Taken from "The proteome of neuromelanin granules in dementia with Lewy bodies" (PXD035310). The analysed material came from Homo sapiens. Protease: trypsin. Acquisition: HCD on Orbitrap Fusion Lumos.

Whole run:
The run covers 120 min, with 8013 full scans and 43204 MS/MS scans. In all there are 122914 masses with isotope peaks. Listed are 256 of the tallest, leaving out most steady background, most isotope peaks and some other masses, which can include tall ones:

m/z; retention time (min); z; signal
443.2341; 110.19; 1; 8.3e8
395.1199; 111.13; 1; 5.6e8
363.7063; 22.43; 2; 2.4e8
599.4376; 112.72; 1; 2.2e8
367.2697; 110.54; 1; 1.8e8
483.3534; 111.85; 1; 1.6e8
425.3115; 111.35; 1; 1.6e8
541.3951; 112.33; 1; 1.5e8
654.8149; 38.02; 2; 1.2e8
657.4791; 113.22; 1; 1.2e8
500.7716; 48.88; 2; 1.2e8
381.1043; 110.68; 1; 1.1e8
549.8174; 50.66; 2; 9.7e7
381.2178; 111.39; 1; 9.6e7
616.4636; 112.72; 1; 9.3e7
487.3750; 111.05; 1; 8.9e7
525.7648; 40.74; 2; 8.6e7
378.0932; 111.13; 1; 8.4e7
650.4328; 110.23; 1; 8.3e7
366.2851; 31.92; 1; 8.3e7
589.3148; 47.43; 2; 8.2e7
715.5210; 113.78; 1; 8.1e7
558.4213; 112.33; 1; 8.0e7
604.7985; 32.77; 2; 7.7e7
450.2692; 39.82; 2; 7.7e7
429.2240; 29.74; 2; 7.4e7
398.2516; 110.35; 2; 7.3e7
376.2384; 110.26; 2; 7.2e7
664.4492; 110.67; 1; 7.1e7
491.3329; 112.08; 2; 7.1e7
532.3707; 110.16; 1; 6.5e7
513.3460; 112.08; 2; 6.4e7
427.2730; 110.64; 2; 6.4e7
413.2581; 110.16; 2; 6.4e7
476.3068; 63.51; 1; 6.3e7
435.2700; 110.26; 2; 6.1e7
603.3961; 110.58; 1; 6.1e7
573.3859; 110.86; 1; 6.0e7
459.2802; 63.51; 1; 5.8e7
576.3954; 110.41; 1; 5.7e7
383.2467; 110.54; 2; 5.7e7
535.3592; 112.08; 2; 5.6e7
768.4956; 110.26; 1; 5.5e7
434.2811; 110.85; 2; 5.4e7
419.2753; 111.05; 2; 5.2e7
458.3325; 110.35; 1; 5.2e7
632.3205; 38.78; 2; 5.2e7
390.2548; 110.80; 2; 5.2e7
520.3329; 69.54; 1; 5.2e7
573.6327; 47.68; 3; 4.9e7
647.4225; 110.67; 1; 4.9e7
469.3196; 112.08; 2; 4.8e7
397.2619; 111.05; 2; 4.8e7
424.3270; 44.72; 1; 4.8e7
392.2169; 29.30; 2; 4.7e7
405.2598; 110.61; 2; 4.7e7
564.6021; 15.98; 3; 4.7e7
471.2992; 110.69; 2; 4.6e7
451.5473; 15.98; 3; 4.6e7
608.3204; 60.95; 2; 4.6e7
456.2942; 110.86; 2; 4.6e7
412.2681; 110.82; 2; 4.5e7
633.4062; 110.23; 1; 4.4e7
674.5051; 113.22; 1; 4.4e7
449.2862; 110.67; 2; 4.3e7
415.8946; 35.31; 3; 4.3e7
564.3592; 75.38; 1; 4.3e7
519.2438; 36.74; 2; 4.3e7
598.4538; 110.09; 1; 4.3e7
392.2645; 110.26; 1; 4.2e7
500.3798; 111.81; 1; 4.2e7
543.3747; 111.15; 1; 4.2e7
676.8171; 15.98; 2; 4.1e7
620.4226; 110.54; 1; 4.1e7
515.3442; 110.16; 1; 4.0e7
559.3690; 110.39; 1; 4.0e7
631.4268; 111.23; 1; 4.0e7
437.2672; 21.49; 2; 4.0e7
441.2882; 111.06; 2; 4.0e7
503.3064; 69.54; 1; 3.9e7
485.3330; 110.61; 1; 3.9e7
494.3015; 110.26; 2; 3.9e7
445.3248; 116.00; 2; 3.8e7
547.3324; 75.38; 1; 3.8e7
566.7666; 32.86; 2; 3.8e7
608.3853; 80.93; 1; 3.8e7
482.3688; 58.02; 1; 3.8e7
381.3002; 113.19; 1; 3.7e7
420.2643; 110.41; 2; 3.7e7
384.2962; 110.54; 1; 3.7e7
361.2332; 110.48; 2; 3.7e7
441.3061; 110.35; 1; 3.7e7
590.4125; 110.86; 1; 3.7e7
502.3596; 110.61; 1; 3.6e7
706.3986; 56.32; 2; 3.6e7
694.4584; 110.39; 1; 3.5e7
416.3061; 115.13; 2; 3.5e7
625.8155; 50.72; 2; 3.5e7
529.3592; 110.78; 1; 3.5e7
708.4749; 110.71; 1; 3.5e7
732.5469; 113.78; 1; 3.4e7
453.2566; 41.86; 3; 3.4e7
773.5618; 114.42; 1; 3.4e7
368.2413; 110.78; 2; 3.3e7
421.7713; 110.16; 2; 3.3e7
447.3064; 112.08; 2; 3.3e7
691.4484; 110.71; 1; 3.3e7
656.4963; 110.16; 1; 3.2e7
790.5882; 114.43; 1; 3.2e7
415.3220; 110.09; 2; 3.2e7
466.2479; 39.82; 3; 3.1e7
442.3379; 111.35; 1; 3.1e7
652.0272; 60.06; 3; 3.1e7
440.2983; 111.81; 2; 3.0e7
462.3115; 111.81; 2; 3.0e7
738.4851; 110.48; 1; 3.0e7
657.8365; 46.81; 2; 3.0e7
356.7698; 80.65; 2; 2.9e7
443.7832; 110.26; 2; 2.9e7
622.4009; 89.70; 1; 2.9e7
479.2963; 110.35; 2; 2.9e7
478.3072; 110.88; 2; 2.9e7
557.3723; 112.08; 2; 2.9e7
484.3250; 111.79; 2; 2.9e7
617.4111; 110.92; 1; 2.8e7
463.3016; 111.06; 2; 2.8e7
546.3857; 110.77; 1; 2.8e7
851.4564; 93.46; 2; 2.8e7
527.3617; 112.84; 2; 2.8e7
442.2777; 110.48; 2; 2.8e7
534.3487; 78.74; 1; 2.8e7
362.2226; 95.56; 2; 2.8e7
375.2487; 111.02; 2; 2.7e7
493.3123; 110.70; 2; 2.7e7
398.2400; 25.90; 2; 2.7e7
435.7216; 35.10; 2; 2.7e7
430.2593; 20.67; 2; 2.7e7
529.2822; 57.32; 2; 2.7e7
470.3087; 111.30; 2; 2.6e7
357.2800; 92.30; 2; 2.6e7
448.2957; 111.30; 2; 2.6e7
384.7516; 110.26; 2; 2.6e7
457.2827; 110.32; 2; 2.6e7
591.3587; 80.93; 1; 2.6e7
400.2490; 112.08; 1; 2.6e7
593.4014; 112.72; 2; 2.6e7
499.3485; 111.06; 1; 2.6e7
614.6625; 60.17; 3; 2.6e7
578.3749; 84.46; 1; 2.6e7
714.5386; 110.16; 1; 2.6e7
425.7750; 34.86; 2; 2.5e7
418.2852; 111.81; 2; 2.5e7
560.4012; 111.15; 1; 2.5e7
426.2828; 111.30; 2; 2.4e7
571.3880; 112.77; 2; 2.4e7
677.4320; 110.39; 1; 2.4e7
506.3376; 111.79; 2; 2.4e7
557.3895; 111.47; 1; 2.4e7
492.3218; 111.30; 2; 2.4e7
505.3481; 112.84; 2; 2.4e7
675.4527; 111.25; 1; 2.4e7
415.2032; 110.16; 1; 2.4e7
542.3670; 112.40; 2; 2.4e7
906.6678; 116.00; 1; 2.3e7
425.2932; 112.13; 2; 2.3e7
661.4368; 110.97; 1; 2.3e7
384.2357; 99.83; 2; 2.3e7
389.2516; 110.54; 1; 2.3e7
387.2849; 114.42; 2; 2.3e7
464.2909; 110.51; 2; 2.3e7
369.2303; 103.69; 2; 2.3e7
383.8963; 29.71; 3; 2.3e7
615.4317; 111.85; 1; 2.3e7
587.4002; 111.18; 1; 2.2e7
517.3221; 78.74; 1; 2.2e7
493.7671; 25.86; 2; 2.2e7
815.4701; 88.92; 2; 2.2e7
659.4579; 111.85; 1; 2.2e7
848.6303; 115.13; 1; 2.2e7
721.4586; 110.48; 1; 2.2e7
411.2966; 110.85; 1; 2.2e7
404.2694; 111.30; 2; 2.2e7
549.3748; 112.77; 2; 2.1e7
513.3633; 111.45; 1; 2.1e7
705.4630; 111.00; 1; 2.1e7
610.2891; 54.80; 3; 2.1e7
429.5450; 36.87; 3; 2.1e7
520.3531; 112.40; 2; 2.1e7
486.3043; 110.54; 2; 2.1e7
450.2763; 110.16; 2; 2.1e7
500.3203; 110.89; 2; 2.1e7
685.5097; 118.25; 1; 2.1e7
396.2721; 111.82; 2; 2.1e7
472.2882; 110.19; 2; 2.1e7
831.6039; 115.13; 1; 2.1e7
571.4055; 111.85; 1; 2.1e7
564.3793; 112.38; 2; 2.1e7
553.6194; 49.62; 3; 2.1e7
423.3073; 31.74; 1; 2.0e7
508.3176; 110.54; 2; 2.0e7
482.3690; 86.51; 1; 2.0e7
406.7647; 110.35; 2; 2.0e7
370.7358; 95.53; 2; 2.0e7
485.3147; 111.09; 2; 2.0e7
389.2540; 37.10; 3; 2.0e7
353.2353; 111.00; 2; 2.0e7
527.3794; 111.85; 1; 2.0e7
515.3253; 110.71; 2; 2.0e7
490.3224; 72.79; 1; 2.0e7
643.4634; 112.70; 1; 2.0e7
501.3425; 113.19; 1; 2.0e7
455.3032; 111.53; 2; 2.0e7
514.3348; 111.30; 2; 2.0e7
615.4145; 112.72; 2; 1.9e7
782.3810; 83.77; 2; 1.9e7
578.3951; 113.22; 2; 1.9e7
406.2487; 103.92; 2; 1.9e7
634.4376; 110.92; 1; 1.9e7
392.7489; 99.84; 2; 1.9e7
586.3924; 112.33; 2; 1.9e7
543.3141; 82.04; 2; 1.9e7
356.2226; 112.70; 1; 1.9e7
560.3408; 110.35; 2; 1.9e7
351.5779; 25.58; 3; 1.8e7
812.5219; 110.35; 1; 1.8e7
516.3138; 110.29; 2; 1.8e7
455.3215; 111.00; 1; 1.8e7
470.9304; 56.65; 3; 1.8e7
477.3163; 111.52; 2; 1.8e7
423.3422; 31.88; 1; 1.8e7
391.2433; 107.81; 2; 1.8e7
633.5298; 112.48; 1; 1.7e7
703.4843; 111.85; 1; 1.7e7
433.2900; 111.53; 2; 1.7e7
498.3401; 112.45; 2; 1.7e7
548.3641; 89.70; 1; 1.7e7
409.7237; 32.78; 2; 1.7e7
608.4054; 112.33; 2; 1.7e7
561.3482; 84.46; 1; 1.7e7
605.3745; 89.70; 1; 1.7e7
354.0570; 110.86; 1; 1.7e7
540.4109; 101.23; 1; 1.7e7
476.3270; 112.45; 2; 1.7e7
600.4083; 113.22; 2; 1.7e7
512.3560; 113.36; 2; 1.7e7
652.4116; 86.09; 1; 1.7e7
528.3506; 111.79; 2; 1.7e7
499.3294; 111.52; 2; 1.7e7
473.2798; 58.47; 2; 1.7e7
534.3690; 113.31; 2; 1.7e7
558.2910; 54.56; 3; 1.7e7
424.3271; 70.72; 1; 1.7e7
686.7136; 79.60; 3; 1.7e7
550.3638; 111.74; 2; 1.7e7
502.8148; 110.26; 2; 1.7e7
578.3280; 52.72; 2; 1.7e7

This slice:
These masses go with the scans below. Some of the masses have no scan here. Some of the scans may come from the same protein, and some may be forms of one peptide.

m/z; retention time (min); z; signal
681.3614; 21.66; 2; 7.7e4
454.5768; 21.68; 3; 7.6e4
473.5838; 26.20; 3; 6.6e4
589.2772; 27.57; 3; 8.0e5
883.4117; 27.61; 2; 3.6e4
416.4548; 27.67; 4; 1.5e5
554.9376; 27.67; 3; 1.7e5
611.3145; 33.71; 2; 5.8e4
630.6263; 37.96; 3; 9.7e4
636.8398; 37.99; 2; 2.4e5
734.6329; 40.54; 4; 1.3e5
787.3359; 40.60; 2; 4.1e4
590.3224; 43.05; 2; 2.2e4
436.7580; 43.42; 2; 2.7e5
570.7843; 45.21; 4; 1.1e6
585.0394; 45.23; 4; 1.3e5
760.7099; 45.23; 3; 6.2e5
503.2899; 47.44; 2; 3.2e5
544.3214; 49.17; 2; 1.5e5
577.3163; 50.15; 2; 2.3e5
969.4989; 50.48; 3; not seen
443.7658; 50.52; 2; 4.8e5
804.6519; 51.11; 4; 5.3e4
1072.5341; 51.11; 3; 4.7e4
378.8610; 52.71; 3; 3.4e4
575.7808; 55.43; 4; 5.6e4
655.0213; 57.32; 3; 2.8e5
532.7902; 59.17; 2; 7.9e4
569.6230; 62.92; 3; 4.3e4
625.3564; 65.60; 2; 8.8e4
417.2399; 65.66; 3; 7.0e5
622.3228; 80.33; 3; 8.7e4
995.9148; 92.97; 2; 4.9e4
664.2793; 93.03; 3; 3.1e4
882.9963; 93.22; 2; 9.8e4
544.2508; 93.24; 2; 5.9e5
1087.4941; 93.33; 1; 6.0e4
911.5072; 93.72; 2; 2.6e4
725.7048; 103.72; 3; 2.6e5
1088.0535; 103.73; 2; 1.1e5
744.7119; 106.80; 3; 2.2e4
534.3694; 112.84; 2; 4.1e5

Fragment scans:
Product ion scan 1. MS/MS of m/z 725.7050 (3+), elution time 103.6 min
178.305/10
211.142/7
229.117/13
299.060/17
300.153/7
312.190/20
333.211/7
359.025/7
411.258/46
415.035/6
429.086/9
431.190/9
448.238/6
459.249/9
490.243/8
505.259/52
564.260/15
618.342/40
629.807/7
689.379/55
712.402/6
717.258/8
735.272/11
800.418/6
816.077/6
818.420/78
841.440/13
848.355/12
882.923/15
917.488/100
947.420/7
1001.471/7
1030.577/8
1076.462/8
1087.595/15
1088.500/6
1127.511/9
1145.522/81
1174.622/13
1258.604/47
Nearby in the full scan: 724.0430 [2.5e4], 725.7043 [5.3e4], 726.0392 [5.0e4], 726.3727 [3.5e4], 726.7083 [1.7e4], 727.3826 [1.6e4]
Ions assigned: y9 = 917.488, b11 = 1145.522, y8 = 818.420, y7 = 689.379, y5 = 505.259, b12 = 1258.604, b4 = 411.258, y6 = 618.342, b3 = 312.190, y11 = 1087.595, y17++ = 882.923, int. VE = 229.117, b8 = 841.440, y12 = 1174.622, y9++ = 459.249, int. PGFE = 431.190, b11-H2O = 1127.511, y10 = 1030.577, b9 = 1001.471, int. VEA = 300.153, y3 = 333.211, int. PL = 211.142, b10 = 1088.500, b7 = 712.402, y8-H2O = 800.418, y4 = 448.238
Rank 1: TPLVPGFEC(+57.02)SGIVEALGDSVK - very strong
Source protein: Synaptic vesicle membrane protein VAT-1 homolog-like (VAT1L, Q9HCJ6)

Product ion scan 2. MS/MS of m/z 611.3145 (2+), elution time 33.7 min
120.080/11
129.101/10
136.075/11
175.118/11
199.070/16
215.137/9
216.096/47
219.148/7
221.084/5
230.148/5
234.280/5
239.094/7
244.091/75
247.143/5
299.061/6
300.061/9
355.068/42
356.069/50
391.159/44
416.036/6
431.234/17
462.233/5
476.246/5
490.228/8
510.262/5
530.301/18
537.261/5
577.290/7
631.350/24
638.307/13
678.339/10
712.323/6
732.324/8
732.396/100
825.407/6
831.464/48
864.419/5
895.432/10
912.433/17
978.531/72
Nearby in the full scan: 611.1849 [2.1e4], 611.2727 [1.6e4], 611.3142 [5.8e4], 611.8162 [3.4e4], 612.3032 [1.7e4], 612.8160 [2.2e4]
Ions assigned: y6 = 732.396, b2 = 244.091, y8 = 978.531, y7 = 831.464, a2 = 216.096, b3 = 391.159, y5 = 631.350, y4 = 530.301, y3 = 431.234, y1 = 175.118, imm F = 120.080, b4 = 490.228, int. FV-CO = 219.148, a4 = 462.233, int. FV = 247.143
Rank 1: (+57.02)-GEFVTTVQQR - moderate
Source protein: Malate dehydrogenase, cytoplasmic (MDH1, P40925), if the peptide is right

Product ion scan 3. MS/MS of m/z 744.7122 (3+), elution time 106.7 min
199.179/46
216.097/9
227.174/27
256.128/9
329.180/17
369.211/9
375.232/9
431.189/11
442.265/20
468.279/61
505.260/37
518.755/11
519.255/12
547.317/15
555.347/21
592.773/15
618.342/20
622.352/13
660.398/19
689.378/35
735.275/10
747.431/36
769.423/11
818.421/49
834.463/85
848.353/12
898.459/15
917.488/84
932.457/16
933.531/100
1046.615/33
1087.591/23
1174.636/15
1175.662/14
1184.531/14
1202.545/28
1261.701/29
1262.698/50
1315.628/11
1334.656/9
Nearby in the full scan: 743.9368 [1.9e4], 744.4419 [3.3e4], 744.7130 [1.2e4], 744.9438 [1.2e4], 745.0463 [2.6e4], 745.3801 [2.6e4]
Against scan 1, the neutral mass is about 57.02 Da heavier. Recurring here: that scan's y5, y6, y7, y8, y9, y11 and y12. Shifted by that mass: scan 1's b3 to 369.211, b4 to 468.279, b7 to 769.423, b8 to 898.459, b11 to 1202.545.
Ions assigned: y9 = 917.488, b4 = 468.279, y8 = 818.421, y5 = 505.260, y7 = 689.378, b11 = 1202.545, y11 = 1087.591, y6 = 618.342, y18++ = 932.457, y12 = 1174.636, b5-H2O = 547.317, b8 = 898.459, b11-H2O = 1184.531, b6 = 622.352, int. PGFE = 431.189, b7 = 769.423, b12 = 1315.628, b2 = 256.128, y13 = 1334.656, b3 = 369.211
Rank 1: (+57.02)-TPLVPGFEC(+57.02)SGIVEALGDSVK - moderate
Source protein: Synaptic vesicle membrane protein VAT-1 homolog-like (VAT1L, Q9HCJ6), if the peptide is right

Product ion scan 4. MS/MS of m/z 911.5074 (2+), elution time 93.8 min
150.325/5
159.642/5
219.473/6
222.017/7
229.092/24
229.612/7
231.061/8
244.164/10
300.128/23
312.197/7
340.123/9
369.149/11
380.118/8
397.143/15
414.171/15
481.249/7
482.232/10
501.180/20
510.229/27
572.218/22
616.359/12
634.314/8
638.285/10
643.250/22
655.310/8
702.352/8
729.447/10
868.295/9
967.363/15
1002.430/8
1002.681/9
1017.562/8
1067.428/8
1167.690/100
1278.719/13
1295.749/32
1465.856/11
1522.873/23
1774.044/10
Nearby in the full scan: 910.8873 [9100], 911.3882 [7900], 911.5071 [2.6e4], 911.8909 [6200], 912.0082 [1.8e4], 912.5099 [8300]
Ions assigned: y11 = 1167.690, y12 = 1295.749, b6-NH3 = 510.229, b2 = 229.092, y15 = 1522.873, b3 = 300.128, b5-NH3 = 397.143, b5 = 414.171, y12-NH3 = 1278.719, y6 = 616.359, y14 = 1465.856, b7-NH3 = 638.285, y2 = 244.164, y7 = 729.447, b4-NH3 = 340.123, b7 = 655.310
Rank 1: (+57.02)-GNAGGIQPDLLISLTAPK - weak
Source protein: NAD(P)H-hydrate epimerase (NAXE, Q8NCW5), if the peptide is right

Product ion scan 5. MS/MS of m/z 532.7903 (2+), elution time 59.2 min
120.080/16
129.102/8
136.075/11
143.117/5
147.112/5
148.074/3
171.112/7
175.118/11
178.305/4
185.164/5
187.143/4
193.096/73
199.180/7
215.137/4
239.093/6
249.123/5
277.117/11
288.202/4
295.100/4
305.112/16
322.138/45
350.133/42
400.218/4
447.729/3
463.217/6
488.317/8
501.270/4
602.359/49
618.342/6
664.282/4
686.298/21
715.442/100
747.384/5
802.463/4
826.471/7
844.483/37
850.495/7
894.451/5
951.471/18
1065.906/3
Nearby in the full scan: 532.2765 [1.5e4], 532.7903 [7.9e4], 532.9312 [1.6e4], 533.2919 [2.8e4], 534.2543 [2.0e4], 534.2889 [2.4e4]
Ions assigned: y6 = 715.442, a1 = 193.096, y5 = 602.359, a2 = 322.138, b2 = 350.133, y7 = 844.483, y1 = 175.118, imm Y = 136.075, y4 = 488.317, y7-H2O = 826.471, b3 = 463.217, y2 = 288.202
Rank 1: (+57.02)-YEINSLIR - strong
Source protein: Versican core protein (VCAN, P13611)

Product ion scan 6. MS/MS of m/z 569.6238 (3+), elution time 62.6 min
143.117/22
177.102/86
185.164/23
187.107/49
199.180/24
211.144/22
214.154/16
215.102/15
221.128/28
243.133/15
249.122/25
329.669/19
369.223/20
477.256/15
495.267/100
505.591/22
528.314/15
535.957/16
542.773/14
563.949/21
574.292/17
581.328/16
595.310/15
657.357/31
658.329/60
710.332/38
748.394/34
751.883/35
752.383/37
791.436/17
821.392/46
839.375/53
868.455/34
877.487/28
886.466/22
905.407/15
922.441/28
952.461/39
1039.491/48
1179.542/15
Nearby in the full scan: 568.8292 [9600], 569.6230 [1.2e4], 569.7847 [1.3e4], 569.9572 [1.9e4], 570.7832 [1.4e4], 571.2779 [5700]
Ions assigned: y4 = 495.267, a1 = 177.102, y5 = 658.329, y6 = 821.392, y12++ iso1 = 752.383, y12++ = 751.883, b7-H2O = 868.455, b5 = 657.357, y7 = 922.441, int. PL = 211.144, b7 = 886.466, parent-NH3+++ = 563.949, y5++ = 329.669, int. PLIEQ = 581.328, y9 = 1179.542, y4-H2O = 477.256, b4 = 528.314, y7-NH3 = 905.407, int. IE = 243.133
Rank 1: (+57.02)-FPLIEQTYYPNHK - strong
Source protein: Synapsin-2 (SYN2, Q92777)

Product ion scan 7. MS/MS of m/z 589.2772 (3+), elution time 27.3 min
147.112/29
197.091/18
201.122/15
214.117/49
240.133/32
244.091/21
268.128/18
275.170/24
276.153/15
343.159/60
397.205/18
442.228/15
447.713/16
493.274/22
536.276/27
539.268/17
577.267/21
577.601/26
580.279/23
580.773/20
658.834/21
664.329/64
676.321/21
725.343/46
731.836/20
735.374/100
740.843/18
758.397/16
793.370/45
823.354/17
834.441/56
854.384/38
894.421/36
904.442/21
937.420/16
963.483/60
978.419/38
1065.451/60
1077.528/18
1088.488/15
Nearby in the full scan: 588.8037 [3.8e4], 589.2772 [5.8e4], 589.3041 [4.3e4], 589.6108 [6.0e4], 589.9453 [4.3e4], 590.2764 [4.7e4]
Ions assigned: y5 = 664.329, b7-H2O = 725.343, y6 = 793.370, b8-H2O = 854.384, y7 = 894.421, y1 = 147.112, y4 = 536.276, y11++ = 676.321, y12-H2O++ = 731.836, b3-H2O = 268.128, y12++ = 740.843, y7++ = 447.713, y2 = 276.153
Rank 1: EGVEKAEETEQM(+15.99)IEK - very strong
Source protein: Synaptic vesicle membrane protein VAT-1 homolog-like (VAT1L, Q9HCJ6)

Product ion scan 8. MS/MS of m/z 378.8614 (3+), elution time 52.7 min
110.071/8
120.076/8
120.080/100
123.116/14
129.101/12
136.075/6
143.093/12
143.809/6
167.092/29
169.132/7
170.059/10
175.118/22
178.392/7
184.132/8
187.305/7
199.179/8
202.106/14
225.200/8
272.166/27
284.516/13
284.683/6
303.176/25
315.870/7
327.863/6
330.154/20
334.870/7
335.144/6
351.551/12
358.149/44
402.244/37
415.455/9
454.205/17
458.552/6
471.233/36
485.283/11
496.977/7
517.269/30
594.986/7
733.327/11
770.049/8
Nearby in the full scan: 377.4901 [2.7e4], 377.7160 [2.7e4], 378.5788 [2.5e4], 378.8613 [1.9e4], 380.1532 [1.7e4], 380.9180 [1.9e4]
Ions assigned: imm F = 120.080, b2 = 358.149, y3 = 402.244, b3 = 471.233, y4 = 517.269, a1 = 167.092, y2 = 303.176, y1 = 175.118, a2 = 330.154, b5 = 733.327, imm H = 110.071, imm Y = 136.075
Rank 1: (+57.02)-HYLFDVQR - weak; or H(+57.02)YLFDVQR - very weak
Source protein: ATP synthase peripheral stalk subunit b, mitochondrial (ATP5PB, P24539), if the peptide is right

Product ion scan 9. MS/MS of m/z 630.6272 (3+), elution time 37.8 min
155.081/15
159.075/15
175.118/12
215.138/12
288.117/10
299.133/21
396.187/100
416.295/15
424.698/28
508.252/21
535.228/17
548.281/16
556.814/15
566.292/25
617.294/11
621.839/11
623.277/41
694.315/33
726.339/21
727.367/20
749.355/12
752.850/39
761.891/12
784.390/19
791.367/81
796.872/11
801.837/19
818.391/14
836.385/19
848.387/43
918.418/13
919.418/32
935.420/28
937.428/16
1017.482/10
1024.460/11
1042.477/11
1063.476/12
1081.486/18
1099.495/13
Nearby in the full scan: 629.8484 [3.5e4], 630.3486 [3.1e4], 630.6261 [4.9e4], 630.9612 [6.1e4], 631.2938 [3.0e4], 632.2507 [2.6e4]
Ions assigned: b5 = 396.187, y7 = 791.367, y8 = 848.387, y5 = 623.277, y6 = 694.315, y8++ = 424.698, y9 = 935.420, b7 = 566.292, y4 = 508.252, b4 = 299.133, y7-CH4SO = 727.367, y8-CH4SO = 784.390, b11-H2O = 836.385, b14-H2O = 1081.486, b12-H2O = 937.428, b7-H2O = 548.281, int. GP = 155.081, b14 = 1099.495, b10-H2O = 749.355, y1 = 175.118, b13 = 1042.477, b13-H2O = 1024.460
Rank 1: SGPGPGLGSGSTSGPADSVM(+15.99)R - very strong
Source protein: Microtubule-associated protein 6 (MAP6, Q96JE9)

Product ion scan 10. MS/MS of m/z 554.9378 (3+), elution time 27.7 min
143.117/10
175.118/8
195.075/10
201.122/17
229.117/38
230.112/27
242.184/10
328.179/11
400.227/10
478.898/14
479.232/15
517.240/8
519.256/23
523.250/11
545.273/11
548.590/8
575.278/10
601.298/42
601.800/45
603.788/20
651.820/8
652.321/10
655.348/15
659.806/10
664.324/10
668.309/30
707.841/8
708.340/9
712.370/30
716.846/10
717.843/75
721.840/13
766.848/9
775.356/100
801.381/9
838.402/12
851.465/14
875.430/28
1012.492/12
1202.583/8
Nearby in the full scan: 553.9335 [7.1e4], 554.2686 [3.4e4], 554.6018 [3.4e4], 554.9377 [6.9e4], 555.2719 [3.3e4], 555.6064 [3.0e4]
Ions assigned: y14++ = 775.356, y13++ = 717.843, b2 = 229.117, y7 = 712.370, y12++ = 668.309, y8 = 875.430, y11++ = 603.788, a2 = 201.122, y6 = 655.348, y13+++ iso1 = 479.232, y13+++ = 478.898, y9 = 1012.492, y6++ = 328.179, y3 = 400.227, y10++ = 575.278, y14-NH3++ = 766.848, y14+++ = 517.240, y1 = 175.118
Rank 1: IDVEGHHYGPASPQR - very strong
Source protein: Glycerophosphocholine cholinephosphodiesterase ENPP6 (ENPP6, Q6UWR7)

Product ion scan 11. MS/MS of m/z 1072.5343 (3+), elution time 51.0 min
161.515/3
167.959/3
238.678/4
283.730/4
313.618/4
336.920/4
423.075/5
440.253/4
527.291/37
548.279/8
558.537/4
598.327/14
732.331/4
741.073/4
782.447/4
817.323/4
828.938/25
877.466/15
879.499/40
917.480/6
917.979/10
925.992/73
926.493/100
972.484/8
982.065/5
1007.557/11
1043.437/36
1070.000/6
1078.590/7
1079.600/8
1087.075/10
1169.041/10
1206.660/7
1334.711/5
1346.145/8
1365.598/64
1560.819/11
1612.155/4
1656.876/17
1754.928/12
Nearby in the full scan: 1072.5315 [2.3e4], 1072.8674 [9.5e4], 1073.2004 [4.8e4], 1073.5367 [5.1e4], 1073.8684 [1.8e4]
Ions assigned: y18++ iso1 = 926.493, y18++ = 925.992, b13 = 1365.598, y9 = 879.499, y5 = 527.291, b10 = 1043.437, y16++ = 828.938, y16 = 1656.876, y17++ = 877.466, y6 = 598.327, y10 = 1007.557, b22++ = 1169.041, y18-NH3++ iso1 = 917.979, y21++ = 1087.075, y11 iso1 = 1079.600, int. PPPQQ = 548.279, y11 = 1078.590, y12 = 1206.660, y18-NH3++ = 917.480, y13 = 1334.711, y9++ = 440.253, y8 = 782.447
Rank 1: YSEATEHPGAPPQPPPPQQQAQPALAPPSAR - strong
Source protein: Microtubule-associated protein 6 (MAP6, Q96JE9)

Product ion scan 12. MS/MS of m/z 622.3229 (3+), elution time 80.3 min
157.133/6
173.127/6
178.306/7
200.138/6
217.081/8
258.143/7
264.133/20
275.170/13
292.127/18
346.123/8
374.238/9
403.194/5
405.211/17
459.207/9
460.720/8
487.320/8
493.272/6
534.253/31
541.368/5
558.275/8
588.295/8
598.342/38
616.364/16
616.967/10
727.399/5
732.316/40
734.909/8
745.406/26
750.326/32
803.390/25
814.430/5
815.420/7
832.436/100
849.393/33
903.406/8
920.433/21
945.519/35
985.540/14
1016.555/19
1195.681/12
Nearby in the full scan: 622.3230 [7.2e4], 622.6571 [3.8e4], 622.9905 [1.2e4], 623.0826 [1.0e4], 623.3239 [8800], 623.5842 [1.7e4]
Ions assigned: y7 = 832.436, b6-H2O = 732.316, y8 = 945.519, b7 = 849.393, b6 = 750.326, b4 = 534.253, y6 = 745.406, b8 = 920.433, a2 = 264.133, y9 = 1016.555, b2 = 292.127, b3 = 405.211, y5 = 616.364, y2 = 275.170, y3 = 374.238, int. LESE = 459.207, int. ESE = 346.123, int. ES = 217.081, y4 = 487.320, y2-NH3 = 258.143, y7-H2O = 814.430, y6-H2O = 727.399
Rank 1: (+57.02)-AYLESEVAISEELVQK - moderate
Source protein: Reticulon-4 (RTN4, Q9NQC3), if the peptide is right

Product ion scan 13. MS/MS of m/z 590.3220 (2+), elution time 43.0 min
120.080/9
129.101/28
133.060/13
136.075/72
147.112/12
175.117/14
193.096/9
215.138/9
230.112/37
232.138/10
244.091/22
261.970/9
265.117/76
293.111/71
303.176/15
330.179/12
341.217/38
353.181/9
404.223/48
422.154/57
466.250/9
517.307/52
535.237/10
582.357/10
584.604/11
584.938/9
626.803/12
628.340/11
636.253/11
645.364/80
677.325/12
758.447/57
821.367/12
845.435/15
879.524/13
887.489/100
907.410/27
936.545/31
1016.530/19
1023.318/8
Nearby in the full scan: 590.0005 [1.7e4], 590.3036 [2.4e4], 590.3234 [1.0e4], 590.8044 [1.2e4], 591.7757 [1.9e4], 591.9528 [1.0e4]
Ions assigned: y3 = 341.217, y9 = 936.545, y1-H2O = 129.101, b2 = 244.091, y8 = 879.524, y1 = 147.112, y5 = 582.357
Rank 1: DQGPTVLQPPK - strong
Source protein: Microtubule-associated protein 6 (MAP6, Q96JE9)
Probably mixed in: YEELQITAGR/2 at m/z 590.30, with y1 = 175.117, y2 = 232.138, b2 = 293.111, y3 = 303.176, y4 = 404.223, b3 = 422.154, y5 = 517.307, b4 = 535.237, y6 = 645.364, y7 = 758.447, y8 = 887.489, y9 = 1016.530

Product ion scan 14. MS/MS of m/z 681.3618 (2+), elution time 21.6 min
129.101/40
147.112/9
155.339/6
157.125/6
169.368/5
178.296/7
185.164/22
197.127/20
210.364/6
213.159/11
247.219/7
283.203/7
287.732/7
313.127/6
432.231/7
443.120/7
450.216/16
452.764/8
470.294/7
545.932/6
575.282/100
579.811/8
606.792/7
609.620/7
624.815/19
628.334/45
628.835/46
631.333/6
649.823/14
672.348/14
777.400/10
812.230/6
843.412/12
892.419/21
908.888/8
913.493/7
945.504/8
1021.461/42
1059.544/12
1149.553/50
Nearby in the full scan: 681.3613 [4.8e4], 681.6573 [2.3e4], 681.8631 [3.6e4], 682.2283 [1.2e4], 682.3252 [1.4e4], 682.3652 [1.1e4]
Ions assigned: y10++ = 575.282, y10 = 1149.553, y9 = 1021.461, y1-H2O = 129.101, a2 = 185.164, y8 = 892.419, y11++ = 624.815, y4 = 450.216, parent-H2O++ = 672.348, b2 = 213.159, y7 = 777.400, y1 = 147.112, b4 = 470.294
Rank 1: LVKEDEVVSSEK - very strong
Source protein: Reticulon-4 (RTN4, Q9NQC3)

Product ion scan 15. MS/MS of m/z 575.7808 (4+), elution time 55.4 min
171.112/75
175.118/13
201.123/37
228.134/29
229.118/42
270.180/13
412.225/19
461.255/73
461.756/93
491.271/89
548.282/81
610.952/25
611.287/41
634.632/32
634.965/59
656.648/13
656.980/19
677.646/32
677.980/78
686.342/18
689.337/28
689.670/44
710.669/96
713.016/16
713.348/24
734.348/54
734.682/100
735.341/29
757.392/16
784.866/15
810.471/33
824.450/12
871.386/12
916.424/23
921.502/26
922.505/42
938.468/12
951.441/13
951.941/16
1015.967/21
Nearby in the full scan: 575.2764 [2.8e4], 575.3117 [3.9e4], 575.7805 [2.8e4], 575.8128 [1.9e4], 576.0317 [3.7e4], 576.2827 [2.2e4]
Ions assigned: y18+++ iso1 = 734.682, y17+++ = 710.669, y4 = 548.282, b2 = 171.112, y15+++ iso1 = 634.965, y18+++ = 734.348, y14+++ iso1 = 611.287, y15+++ = 634.632, y16+++ = 677.646, y14+++ = 610.952, y16++ = 1015.967, y6++ = 412.225, y15++ iso1 = 951.941, y1 = 175.118, b3 = 270.180, y15++ = 951.441, y7 = 938.468
Rank 1: VAVEAPM(+15.99)REEYADFKPFER - very strong
Source protein: Reticulon-4 (RTN4, Q9NQC3)

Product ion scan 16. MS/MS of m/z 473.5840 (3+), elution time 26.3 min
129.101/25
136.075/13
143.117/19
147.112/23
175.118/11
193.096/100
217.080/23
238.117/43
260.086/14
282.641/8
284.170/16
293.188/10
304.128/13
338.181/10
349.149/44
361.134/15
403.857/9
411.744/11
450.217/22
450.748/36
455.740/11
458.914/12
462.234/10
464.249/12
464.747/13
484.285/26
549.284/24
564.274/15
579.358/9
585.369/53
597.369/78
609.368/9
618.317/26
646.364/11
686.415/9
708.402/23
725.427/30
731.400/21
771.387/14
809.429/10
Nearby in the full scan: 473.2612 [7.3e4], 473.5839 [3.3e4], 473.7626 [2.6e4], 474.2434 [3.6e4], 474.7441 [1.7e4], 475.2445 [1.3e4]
Ions assigned: no ion series assigned
Rank 1: not identified

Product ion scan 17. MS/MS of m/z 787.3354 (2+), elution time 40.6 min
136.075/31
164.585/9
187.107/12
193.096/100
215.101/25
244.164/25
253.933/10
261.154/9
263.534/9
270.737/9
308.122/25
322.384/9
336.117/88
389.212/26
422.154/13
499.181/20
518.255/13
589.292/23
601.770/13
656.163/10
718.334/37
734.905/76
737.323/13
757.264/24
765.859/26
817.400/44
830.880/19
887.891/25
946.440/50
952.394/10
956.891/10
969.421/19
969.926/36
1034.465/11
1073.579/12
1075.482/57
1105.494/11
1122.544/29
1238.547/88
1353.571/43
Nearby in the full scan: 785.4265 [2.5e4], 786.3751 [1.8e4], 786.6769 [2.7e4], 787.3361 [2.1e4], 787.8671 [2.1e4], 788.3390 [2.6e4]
Ions assigned: a1 = 193.096, y11 = 1238.547, b2 = 336.117, y10 = 1075.482, y9 = 946.440, y8 = 817.400, y12 = 1353.571, y7 = 718.334, imm Y = 136.075, y4 = 389.212, a2 = 308.122, b5 = 757.264, y6 = 589.292, b3 = 499.181, int. YEE = 422.154, y5 = 518.255, y2 = 261.154
Rank 1: (+57.02)-YDYEEVEAEGANK - strong
Source protein: Phosphoglucomutase-1 (PGM1, P36871)

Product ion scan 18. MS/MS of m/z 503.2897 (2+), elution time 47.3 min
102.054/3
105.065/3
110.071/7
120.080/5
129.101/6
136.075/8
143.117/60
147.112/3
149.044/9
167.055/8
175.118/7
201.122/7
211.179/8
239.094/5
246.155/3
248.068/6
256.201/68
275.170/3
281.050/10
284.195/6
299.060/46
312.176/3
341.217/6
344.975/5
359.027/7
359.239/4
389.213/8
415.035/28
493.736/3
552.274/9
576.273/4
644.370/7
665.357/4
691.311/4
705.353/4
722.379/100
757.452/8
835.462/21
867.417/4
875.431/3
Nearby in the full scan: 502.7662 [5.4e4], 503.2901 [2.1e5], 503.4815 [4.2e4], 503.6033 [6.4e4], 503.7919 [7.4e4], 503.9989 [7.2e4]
Ions assigned: y6 = 722.379, a2 = 256.201, a1 = 143.117, y7 = 835.462, y4 = 552.274, imm Y = 136.075, y3 = 389.213, y1-H2O = 129.101, b3 = 341.217, b2 = 284.195, y6-NH3 = 705.353, y5 = 665.357, y1 = 147.112, y2 = 275.170
Rank 1: (+57.02)-LIGLYNQK - strong
Source protein: Synaptic vesicle membrane protein VAT-1 homolog-like (VAT1L, Q9HCJ6)

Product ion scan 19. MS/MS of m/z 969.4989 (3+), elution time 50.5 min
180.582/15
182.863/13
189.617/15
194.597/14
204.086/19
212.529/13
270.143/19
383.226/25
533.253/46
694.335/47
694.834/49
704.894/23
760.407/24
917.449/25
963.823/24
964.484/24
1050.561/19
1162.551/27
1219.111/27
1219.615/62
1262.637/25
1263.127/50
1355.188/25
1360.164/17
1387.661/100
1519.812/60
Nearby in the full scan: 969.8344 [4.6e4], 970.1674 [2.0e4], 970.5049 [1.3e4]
Ions assigned: y13 = 1387.661, y22++ iso1 = 1219.615, b14 = 1519.812, y13++ iso1 = 694.834, y13++ = 694.335, y5 = 533.253, y22++ = 1219.111, y11 = 1162.551, b4 = 383.226, y8 = 917.449, y23++ = 1262.637, b14++ = 760.407, parent-NH3+++ = 963.823, b3 = 270.143
Rank 1: TPALSPQRPLTTQQPQSGTLK(+27.99)DPDSSK - weak
Source protein: Synapsin-2 (SYN2, Q92777), if the peptide is right

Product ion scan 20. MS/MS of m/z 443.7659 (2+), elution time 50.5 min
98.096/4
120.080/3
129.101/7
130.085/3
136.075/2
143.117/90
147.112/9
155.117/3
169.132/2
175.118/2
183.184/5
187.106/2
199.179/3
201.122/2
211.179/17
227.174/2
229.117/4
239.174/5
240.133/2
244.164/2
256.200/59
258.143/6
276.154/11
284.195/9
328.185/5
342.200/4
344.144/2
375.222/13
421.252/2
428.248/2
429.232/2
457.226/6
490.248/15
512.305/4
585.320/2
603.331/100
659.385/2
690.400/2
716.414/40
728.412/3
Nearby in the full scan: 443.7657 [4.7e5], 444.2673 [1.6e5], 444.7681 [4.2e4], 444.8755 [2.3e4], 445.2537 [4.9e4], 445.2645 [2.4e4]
Ions assigned: y5 = 603.331, a1 = 143.117, a2 = 256.200, y6 = 716.414, y4 = 490.248, y3 = 375.222, y2 = 276.154, y1 = 147.112, b2 = 284.195, y1-H2O = 129.101, int. LDVE = 457.226, y2-H2O = 258.143, int. LDV = 328.185, int. LD = 229.117, int. ILD = 342.200, b4 = 512.305, y1-NH3 = 130.085, int. IL-CO = 199.179, int. DVE = 344.144, int. LD-CO = 201.122, y5-H2O = 585.320, int. IL = 227.174
Rank 1: (+57.02)-LILDVEK - strong
Source protein: Synaptic vesicle membrane protein VAT-1 homolog-like (VAT1L, Q9HCJ6)

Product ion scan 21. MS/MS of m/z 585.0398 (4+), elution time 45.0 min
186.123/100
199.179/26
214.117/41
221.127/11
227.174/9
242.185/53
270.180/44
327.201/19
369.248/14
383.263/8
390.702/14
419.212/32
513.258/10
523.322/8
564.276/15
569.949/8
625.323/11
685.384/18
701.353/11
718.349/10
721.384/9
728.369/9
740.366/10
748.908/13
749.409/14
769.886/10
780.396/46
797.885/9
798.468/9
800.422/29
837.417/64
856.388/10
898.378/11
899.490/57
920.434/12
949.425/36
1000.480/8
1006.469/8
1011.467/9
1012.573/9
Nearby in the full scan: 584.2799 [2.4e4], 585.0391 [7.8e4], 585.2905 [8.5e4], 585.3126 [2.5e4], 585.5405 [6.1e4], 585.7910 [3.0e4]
Ions assigned: a2 = 186.123, y7 = 837.417, b7-NH3 = 780.396, b2 = 214.117, y16++ = 949.425, y7++ = 419.212, int. II-CO = 199.179, b3 = 327.201, y15++ = 856.388, y6 = 740.366, int. II = 227.174, y8 = 1000.480
Rank 1: NVIIWGNHSSTQYPDVNH(+57.02)AK - very weak; or NVIIWGNHSSTQYPD(+57.02)VNHAK - very weak
Source protein: Malate dehydrogenase, cytoplasmic (MDH1, P40925), if the peptide is right

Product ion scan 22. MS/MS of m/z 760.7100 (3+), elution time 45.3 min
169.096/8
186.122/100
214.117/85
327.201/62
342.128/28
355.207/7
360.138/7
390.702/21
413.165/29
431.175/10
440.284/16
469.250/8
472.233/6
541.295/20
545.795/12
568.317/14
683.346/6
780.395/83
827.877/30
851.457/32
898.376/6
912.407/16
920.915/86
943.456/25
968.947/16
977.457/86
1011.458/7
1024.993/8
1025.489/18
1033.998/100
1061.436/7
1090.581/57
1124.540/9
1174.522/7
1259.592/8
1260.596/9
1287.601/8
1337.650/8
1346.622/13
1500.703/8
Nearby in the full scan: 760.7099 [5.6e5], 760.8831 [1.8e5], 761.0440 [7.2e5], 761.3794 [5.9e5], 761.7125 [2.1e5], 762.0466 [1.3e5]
Ions assigned: a2 = 186.122, y18++ = 1033.998, y16++ = 920.915, y17++ = 977.457, b2 = 214.117, y7 = 780.395, b3 = 327.201, y15++ = 827.877, y8 = 943.456, y7++ = 390.702, y18-NH3++ = 1025.489, y17-NH3++ = 968.947, b4 = 440.284, y16-NH3++ = 912.407, y5 = 568.317, y12 = 1346.622, y11 iso1 = 1260.596, y11 = 1259.592, y18-H2O++ = 1024.993, b13 = 1500.703, y4 = 469.250, b12 = 1337.650, y3 = 355.207, y6 = 683.346, y8++ = 472.233
Rank 1: NVIIWGNHSSTQYPDVNHAK - very strong
Source protein: Malate dehydrogenase, cytoplasmic (MDH1, P40925)

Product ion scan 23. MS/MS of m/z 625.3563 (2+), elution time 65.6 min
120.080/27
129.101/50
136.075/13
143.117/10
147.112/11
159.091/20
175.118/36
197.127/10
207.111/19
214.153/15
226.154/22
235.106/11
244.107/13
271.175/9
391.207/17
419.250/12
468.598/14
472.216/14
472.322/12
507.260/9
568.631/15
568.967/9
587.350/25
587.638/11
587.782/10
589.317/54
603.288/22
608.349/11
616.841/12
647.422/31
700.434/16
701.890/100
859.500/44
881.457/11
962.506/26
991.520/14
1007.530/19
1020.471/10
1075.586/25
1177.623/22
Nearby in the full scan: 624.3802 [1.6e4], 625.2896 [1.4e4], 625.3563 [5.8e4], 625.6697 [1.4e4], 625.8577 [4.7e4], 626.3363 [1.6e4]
Ions assigned: y7 = 859.500, y1 = 175.118, y5 = 647.422, imm F = 120.080, b8 = 962.506, b9 = 1075.586, b5 = 603.288, a2 = 207.111, b3 = 391.207, parent-NH3++ = 616.841, b2 = 235.106, y2-NH3 = 271.175
Rank 1: SFRPDFVLIR - very strong
Source protein: Synapsin-2 (SYN2, Q92777)

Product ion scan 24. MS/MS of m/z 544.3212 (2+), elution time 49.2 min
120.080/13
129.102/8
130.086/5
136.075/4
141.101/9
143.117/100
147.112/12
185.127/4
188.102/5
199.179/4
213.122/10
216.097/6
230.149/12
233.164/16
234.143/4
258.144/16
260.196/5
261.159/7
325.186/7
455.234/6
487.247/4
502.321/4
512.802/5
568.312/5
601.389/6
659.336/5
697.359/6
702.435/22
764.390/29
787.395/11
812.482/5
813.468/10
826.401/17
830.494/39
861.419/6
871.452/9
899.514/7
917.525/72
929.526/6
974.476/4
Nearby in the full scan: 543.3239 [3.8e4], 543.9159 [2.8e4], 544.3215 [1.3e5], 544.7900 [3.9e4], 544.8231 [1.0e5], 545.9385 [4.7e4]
Ions assigned: a1 = 143.117, y8 = 917.525, y7 = 830.494, y6 = 702.435, b2 = 258.144, y1 = 147.112, a2 = 230.149, y7-NH3 = 813.468, y1-H2O = 129.102, y8-H2O = 899.514, int. SQ = 216.097, y5 = 601.389, int. SQ-CO = 188.102, y2 = 260.196, y7-H2O = 812.482, y1-NH3 = 130.086, y4 = 502.321, b4 = 487.247
Rank 1: (+57.02)-ISQTVEILK - moderate
Source protein: Septin-5 (SEPTIN5, Q99719), if the peptide is right

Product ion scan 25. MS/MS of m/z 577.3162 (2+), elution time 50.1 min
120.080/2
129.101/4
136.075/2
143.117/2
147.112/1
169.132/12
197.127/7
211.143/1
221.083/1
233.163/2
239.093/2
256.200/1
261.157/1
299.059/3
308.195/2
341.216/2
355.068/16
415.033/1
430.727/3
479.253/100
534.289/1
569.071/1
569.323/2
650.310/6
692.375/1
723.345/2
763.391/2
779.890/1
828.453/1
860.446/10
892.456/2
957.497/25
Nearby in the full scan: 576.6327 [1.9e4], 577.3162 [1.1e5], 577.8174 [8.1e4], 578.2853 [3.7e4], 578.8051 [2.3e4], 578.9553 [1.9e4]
Ions assigned: y9++ = 479.253, y9 = 957.497, a2 = 169.132, y8 = 860.446, b2 = 197.127, y6 = 650.310, y1-H2O = 129.101, y8++ = 430.727, int. PPL = 308.195, y7 = 763.391, imm Y = 136.075, int. PL = 211.143, int. PPLPE = 534.289, y3 = 261.157, y1 = 147.112
Rank 1: PVPPLPEYGGK - very strong
Source protein: ATP synthase peripheral stalk subunit b, mitochondrial (ATP5PB, P24539)

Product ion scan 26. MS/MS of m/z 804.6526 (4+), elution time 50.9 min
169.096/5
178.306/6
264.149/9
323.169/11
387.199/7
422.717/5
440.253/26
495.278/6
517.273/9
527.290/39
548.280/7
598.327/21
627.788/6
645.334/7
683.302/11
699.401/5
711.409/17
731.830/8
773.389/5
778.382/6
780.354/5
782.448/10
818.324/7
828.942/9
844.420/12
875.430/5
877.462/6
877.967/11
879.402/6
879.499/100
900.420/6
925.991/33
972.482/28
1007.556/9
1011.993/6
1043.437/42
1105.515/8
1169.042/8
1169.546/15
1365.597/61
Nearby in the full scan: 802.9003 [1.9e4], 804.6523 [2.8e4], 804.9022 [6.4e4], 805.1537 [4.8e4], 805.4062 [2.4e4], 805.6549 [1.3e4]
Same neutral mass as scan 11, at another charge and at about the same time. The peaks in common include that scan's y6, y8, y9, y9++, y10, y16++, y17++ and y18++.
Ions assigned: y9 = 879.499, b13 = 1365.597, b10 = 1043.437, y5 = 527.290, y18++ = 925.991, y9++ = 440.253, y6 = 598.327, y7 = 711.409, b22++ iso1 = 1169.546, b13++ = 683.302, y17++ iso1 = 877.967, int. PPQ = 323.169, y8 = 782.448, y16++ = 828.942, int. PPQPP = 517.273, y5++ = 264.149, y10 = 1007.556, b22++ = 1169.042, b14++ = 731.830, int. PPPPQQ = 645.334, b7 = 818.324, int. PPPQQ = 548.280, y10-H2O++ = 495.278, y17++ = 877.462, b15++ = 780.354, int. AP = 169.096
Rank 1: YSEATEHPGAPPQPPPPQQQAQPALAPPSAR - strong
Source protein: Microtubule-associated protein 6 (MAP6, Q96JE9)

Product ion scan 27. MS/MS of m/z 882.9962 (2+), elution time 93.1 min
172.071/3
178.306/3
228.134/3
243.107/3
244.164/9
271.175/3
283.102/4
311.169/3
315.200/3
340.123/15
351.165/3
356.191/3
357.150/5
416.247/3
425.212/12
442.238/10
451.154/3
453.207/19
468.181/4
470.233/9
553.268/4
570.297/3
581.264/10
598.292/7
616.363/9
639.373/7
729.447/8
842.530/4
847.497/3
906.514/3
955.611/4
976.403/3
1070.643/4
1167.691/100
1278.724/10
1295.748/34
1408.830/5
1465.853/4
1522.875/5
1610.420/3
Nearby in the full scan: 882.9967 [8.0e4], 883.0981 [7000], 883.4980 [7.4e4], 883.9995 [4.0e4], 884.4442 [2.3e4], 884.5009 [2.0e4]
Ions assigned: y11 = 1167.691, y12 = 1295.748, b6-NH3 = 453.207, b5-NH3 = 340.123, a6 = 442.238, y12-NH3 = 1278.724, b7-NH3 = 581.264, y2 = 244.164, y6 = 616.363, b6 = 470.233, y7 = 729.447, y12-H2O++ = 639.373, b7 = 598.292, b5 = 357.150, y13 = 1408.830, y15 = 1522.875, y9 = 955.611, y14 = 1465.853, b4-NH3 = 283.102, y10 = 1070.643, y8 = 842.530, b2 = 172.071, y3 = 315.200, int. GGI = 228.134, a7 = 570.297, int. GGIQ = 356.191, b3 = 243.107, y4 = 416.247
Rank 1: GNAGGIQPDLLISLTAPK - very strong
Source protein: NAD(P)H-hydrate epimerase (NAXE, Q8NCW5)

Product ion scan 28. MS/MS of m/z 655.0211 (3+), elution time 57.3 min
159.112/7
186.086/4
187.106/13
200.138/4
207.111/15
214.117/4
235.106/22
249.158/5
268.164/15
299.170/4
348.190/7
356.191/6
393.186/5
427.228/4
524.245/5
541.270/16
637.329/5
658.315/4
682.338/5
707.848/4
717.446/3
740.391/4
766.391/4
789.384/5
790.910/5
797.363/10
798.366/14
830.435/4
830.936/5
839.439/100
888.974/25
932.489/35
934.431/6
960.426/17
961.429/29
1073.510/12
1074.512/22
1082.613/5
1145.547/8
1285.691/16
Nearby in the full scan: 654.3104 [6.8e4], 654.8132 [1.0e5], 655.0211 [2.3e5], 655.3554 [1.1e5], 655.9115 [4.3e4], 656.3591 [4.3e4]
Ions assigned: y16++ = 839.439, y18++ = 932.489, y17++ = 888.974, y13 = 1285.691, b3-H2O = 268.164, b2 = 187.106, a2 = 159.112, int. PTH(+57.02) = 393.186, y16-H2O++ iso1 = 830.936, y15++ = 790.910, y14++ = 740.391, y16-H2O++ = 830.435, y7 = 717.446
Rank 1: VSVPTH(+57.02)PEAVGDASLTVVK - weak
Source protein: Versican core protein (VCAN, P13611), if the peptide is right

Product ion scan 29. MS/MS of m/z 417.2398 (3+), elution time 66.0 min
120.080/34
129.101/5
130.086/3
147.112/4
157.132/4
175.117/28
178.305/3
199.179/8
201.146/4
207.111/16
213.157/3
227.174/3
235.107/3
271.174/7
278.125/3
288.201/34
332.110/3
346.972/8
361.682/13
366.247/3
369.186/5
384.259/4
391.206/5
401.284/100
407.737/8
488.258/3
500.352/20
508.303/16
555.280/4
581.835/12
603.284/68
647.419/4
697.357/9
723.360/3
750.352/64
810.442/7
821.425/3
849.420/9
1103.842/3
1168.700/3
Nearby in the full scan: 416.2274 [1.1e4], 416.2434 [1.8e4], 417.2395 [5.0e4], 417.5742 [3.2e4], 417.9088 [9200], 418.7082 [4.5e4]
Same neutral mass as scan 23, at another charge and at about the same time. Recurring here: that scan's b2, b3, b5, y1 and y5.
Ions assigned: y3 = 401.284, b5 = 603.284, b6 = 750.352, imm F = 120.080, y2 = 288.201, y1 = 175.117, y4 = 500.352, y8++ = 508.303, a2 = 207.111, y9++ = 581.835, b7 = 849.420, int. LI-CO = 199.179, y2-NH3 = 271.174, b3 = 391.206, int. RPD = 369.186, y3-NH3 = 384.259, y3++ = 201.146, y5 = 647.419, a7 = 821.425, int. LI = 227.174, b4 = 488.258, b2 = 235.107, int. VL = 213.157
Rank 1: SFRPDFVLIR - very strong
Source protein: Synapsin-2 (SYN2, Q92777)

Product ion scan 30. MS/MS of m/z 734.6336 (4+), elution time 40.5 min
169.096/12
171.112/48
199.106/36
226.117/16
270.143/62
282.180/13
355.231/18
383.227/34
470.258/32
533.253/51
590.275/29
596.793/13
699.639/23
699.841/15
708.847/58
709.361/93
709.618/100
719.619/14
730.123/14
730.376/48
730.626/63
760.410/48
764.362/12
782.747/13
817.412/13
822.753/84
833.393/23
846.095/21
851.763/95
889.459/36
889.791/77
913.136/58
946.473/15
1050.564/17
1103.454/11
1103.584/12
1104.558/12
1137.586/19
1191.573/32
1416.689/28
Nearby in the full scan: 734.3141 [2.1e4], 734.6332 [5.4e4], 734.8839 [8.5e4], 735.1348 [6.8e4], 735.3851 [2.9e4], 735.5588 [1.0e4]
Ions assigned: y23+++ = 851.763, y22+++ = 822.753, y24+++ iso1 = 889.791, parent-NH3++++ iso1 = 730.626, b3 = 270.143, y25+++ = 913.136, y13++ = 708.847, y5 = 533.253, a2 = 171.112, parent-NH3++++ = 730.376, b14++ = 760.410, y24+++ = 889.459, b2 = 199.106, b4 = 383.227, y11 = 1191.573, b5 = 470.258, y13 = 1416.689, y7 = 833.393, a4 = 355.231, int. PQ = 226.117, y13-H2O++ = 699.841, y8 = 946.473, parent-H2O++++ = 730.123, int. PAL = 282.180, y14-NH3++ = 764.362, int. PA = 169.096
Rank 1: TPALSPQRPLTTQQPQSGTLK(+57.02)DPDSSK - very weak; or TPALSPQRPLTTQQPQSGTLKD(+57.02)PDSSK - very weak; or TPALSPQRPLTTQQPQSGTLKDPD(+57.02)SSK - very weak
Source protein: Synapsin-2 (SYN2, Q92777), if the peptide is right

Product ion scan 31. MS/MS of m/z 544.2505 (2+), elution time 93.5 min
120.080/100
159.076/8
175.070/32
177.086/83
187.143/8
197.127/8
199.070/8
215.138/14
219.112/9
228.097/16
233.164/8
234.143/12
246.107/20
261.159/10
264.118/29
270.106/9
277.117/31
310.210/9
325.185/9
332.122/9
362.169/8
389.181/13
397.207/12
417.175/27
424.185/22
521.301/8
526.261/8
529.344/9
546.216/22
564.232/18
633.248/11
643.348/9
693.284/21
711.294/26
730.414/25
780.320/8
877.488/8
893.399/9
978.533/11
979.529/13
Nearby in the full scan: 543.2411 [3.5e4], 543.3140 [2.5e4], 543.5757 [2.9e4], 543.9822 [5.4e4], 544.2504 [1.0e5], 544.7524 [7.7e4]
Ions assigned: imm F = 120.080, y2 = 177.086, int. SS = 175.070, int. FE = 277.117, y3 = 264.118, b4-H2O = 417.175, b6 = 711.294, int. FEF = 424.185, b5-H2O = 546.216, b6-H2O = 693.284, y3-H2O = 246.107, b5 = 564.232, int. FL = 261.159, int. AF = 219.112, b3-H2O = 270.106, b8-H2O = 893.399, int. FL-CO = 233.164, y2-H2O = 159.076, b2-H2O = 199.070
Rank 1: ESAFEFLSSA - strong
Source protein: Malate dehydrogenase, cytoplasmic (MDH1, P40925)

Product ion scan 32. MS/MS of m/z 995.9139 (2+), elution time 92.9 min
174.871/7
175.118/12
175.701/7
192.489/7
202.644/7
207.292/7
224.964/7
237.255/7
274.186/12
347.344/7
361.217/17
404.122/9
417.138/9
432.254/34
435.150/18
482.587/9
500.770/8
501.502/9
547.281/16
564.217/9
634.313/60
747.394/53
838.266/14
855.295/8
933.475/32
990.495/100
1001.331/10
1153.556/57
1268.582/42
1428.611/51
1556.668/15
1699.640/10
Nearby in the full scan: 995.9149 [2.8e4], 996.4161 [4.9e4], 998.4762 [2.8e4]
Ions assigned: y9 = 990.495, y6 = 634.313, y10 = 1153.556, y7 = 747.394, y12 = 1428.611, y11 = 1268.582, y4 = 432.254, y8 = 933.475, b4 = 435.150, y3 = 361.217, y5 = 547.281, y13 = 1556.668, b7 = 838.266, y1 = 175.118, y2 = 274.186, b8 = 1001.331, int. DQC(+57.02) = 404.122, b4-H2O = 417.138
Rank 1: N(+0.98)GFDQC(+57.02)DYGWLSDASVR - strong
Source protein: Versican core protein (VCAN, P13611)

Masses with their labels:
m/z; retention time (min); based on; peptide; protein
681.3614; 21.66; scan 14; LVKEDEVVSSEK; RTN4
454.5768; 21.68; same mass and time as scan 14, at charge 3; LVKEDEVVSSEK; RTN4
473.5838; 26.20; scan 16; unknown; -
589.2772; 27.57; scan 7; EGVEKAEETEQM(+15.99)IEK; VAT1L
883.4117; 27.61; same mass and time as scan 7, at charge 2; EGVEKAEETEQM(+15.99)IEK; VAT1L
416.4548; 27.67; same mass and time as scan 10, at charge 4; IDVEGHHYGPASPQR; ENPP6
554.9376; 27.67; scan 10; IDVEGHHYGPASPQR; ENPP6
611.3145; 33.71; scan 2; (+57.02)-GEFVTTVQQR (uncertain); MDH1, if the peptide is right
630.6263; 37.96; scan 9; SGPGPGLGSGSTSGPADSVM(+15.99)R; MAP6
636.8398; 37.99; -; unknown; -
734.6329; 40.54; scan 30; TPALSPQRPLTTQQPQSGTLK(+57.02)DPDSSK (only a guess); SYN2, if the peptide is right
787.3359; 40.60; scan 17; (+57.02)-YDYEEVEAEGANK; PGM1
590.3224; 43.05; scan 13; DQGPTVLQPPK; MAP6
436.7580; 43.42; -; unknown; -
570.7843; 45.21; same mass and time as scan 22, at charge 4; NVIIWGNHSSTQYPDVNHAK; MDH1
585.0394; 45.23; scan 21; NVIIWGNHSSTQYPDVNH(+57.02)AK (only a guess); MDH1, if the peptide is right
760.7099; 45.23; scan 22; NVIIWGNHSSTQYPDVNHAK; MDH1
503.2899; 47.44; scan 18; (+57.02)-LIGLYNQK; VAT1L
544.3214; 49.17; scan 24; (+57.02)-ISQTVEILK (uncertain); SEPTIN5, if the peptide is right
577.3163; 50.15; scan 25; PVPPLPEYGGK; ATP5PB
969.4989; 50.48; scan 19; TPALSPQRPLTTQQPQSGTLK(+27.99)DPDSSK (only a guess); SYN2, if the peptide is right
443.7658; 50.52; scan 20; (+57.02)-LILDVEK; VAT1L
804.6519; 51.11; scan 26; YSEATEHPGAPPQPPPPQQQAQPALAPPSAR; MAP6
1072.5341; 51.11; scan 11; YSEATEHPGAPPQPPPPQQQAQPALAPPSAR; MAP6
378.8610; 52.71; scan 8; (+57.02)-HYLFDVQR (only a guess); ATP5PB, if the peptide is right
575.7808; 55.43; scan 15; VAVEAPM(+15.99)REEYADFKPFER; RTN4
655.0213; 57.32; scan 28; VSVPTH(+57.02)PEAVGDASLTVVK (only a guess); VCAN, if the peptide is right
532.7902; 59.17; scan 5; (+57.02)-YEINSLIR; VCAN
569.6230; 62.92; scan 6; (+57.02)-FPLIEQTYYPNHK; SYN2
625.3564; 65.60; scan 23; SFRPDFVLIR; SYN2
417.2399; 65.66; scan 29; SFRPDFVLIR; SYN2
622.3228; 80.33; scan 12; (+57.02)-AYLESEVAISEELVQK (uncertain); RTN4, if the peptide is right
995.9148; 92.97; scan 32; N(+0.98)GFDQC(+57.02)DYGWLSDASVR; VCAN
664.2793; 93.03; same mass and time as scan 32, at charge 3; N(+0.98)GFDQC(+57.02)DYGWLSDASVR; VCAN
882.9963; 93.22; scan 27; GNAGGIQPDLLISLTAPK; NAXE
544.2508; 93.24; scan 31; ESAFEFLSSA; MDH1
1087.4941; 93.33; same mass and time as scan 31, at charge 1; ESAFEFLSSA; MDH1
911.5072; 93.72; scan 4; (+57.02)-GNAGGIQPDLLISLTAPK (uncertain); NAXE, if the peptide is right
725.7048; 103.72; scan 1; TPLVPGFEC(+57.02)SGIVEALGDSVK; VAT1L
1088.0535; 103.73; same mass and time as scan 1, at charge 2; TPLVPGFEC(+57.02)SGIVEALGDSVK; VAT1L
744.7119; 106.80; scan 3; (+57.02)-TPLVPGFEC(+57.02)SGIVEALGDSVK (uncertain); VAT1L, if the peptide is right
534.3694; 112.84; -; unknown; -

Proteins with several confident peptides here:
- Scans 1, 7, 18 and 20: 4 peptides of Synaptic vesicle membrane protein VAT-1 homolog-like (VAT1L, Q9HCJ6). These scans cover residues 4-18, 98-118, 338-345 and 376-382 of its 419 residues. Scan 3 may belong here too.
- Scans 5 and 32: 2 peptides of Versican core protein (VCAN, P13611). These scans cover residues 289-305 and 3315-3322 of its 3396 residues. Scan 28 may belong here too.
- Scans 6, 23 and 29: 2 peptides of Synapsin-2 (SYN2, Q92777). These scans cover residues 177-186 and 244-256 of its 582 residues. Scans 19 and 30 may belong here too.
- Scans 9, 11, 13 and 26: 3 peptides of Microtubule-associated protein 6 (MAP6, Q96JE9). These scans cover residues 33-63, 102-122 and 726-736 of its 813 residues.
- Scans 14 and 15: 2 peptides of Reticulon-4 (RTN4, Q9NQC3). These scans cover residues 353-364 and 374-392 of its 1192 residues. Scan 12 may belong here too.
- Scans 22 and 31: 2 peptides of Malate dehydrogenase, cytoplasmic (MDH1, P40925). These scans cover residues 180-199 and 325-334 of its 334 residues. Scans 2 and 21 may belong here too.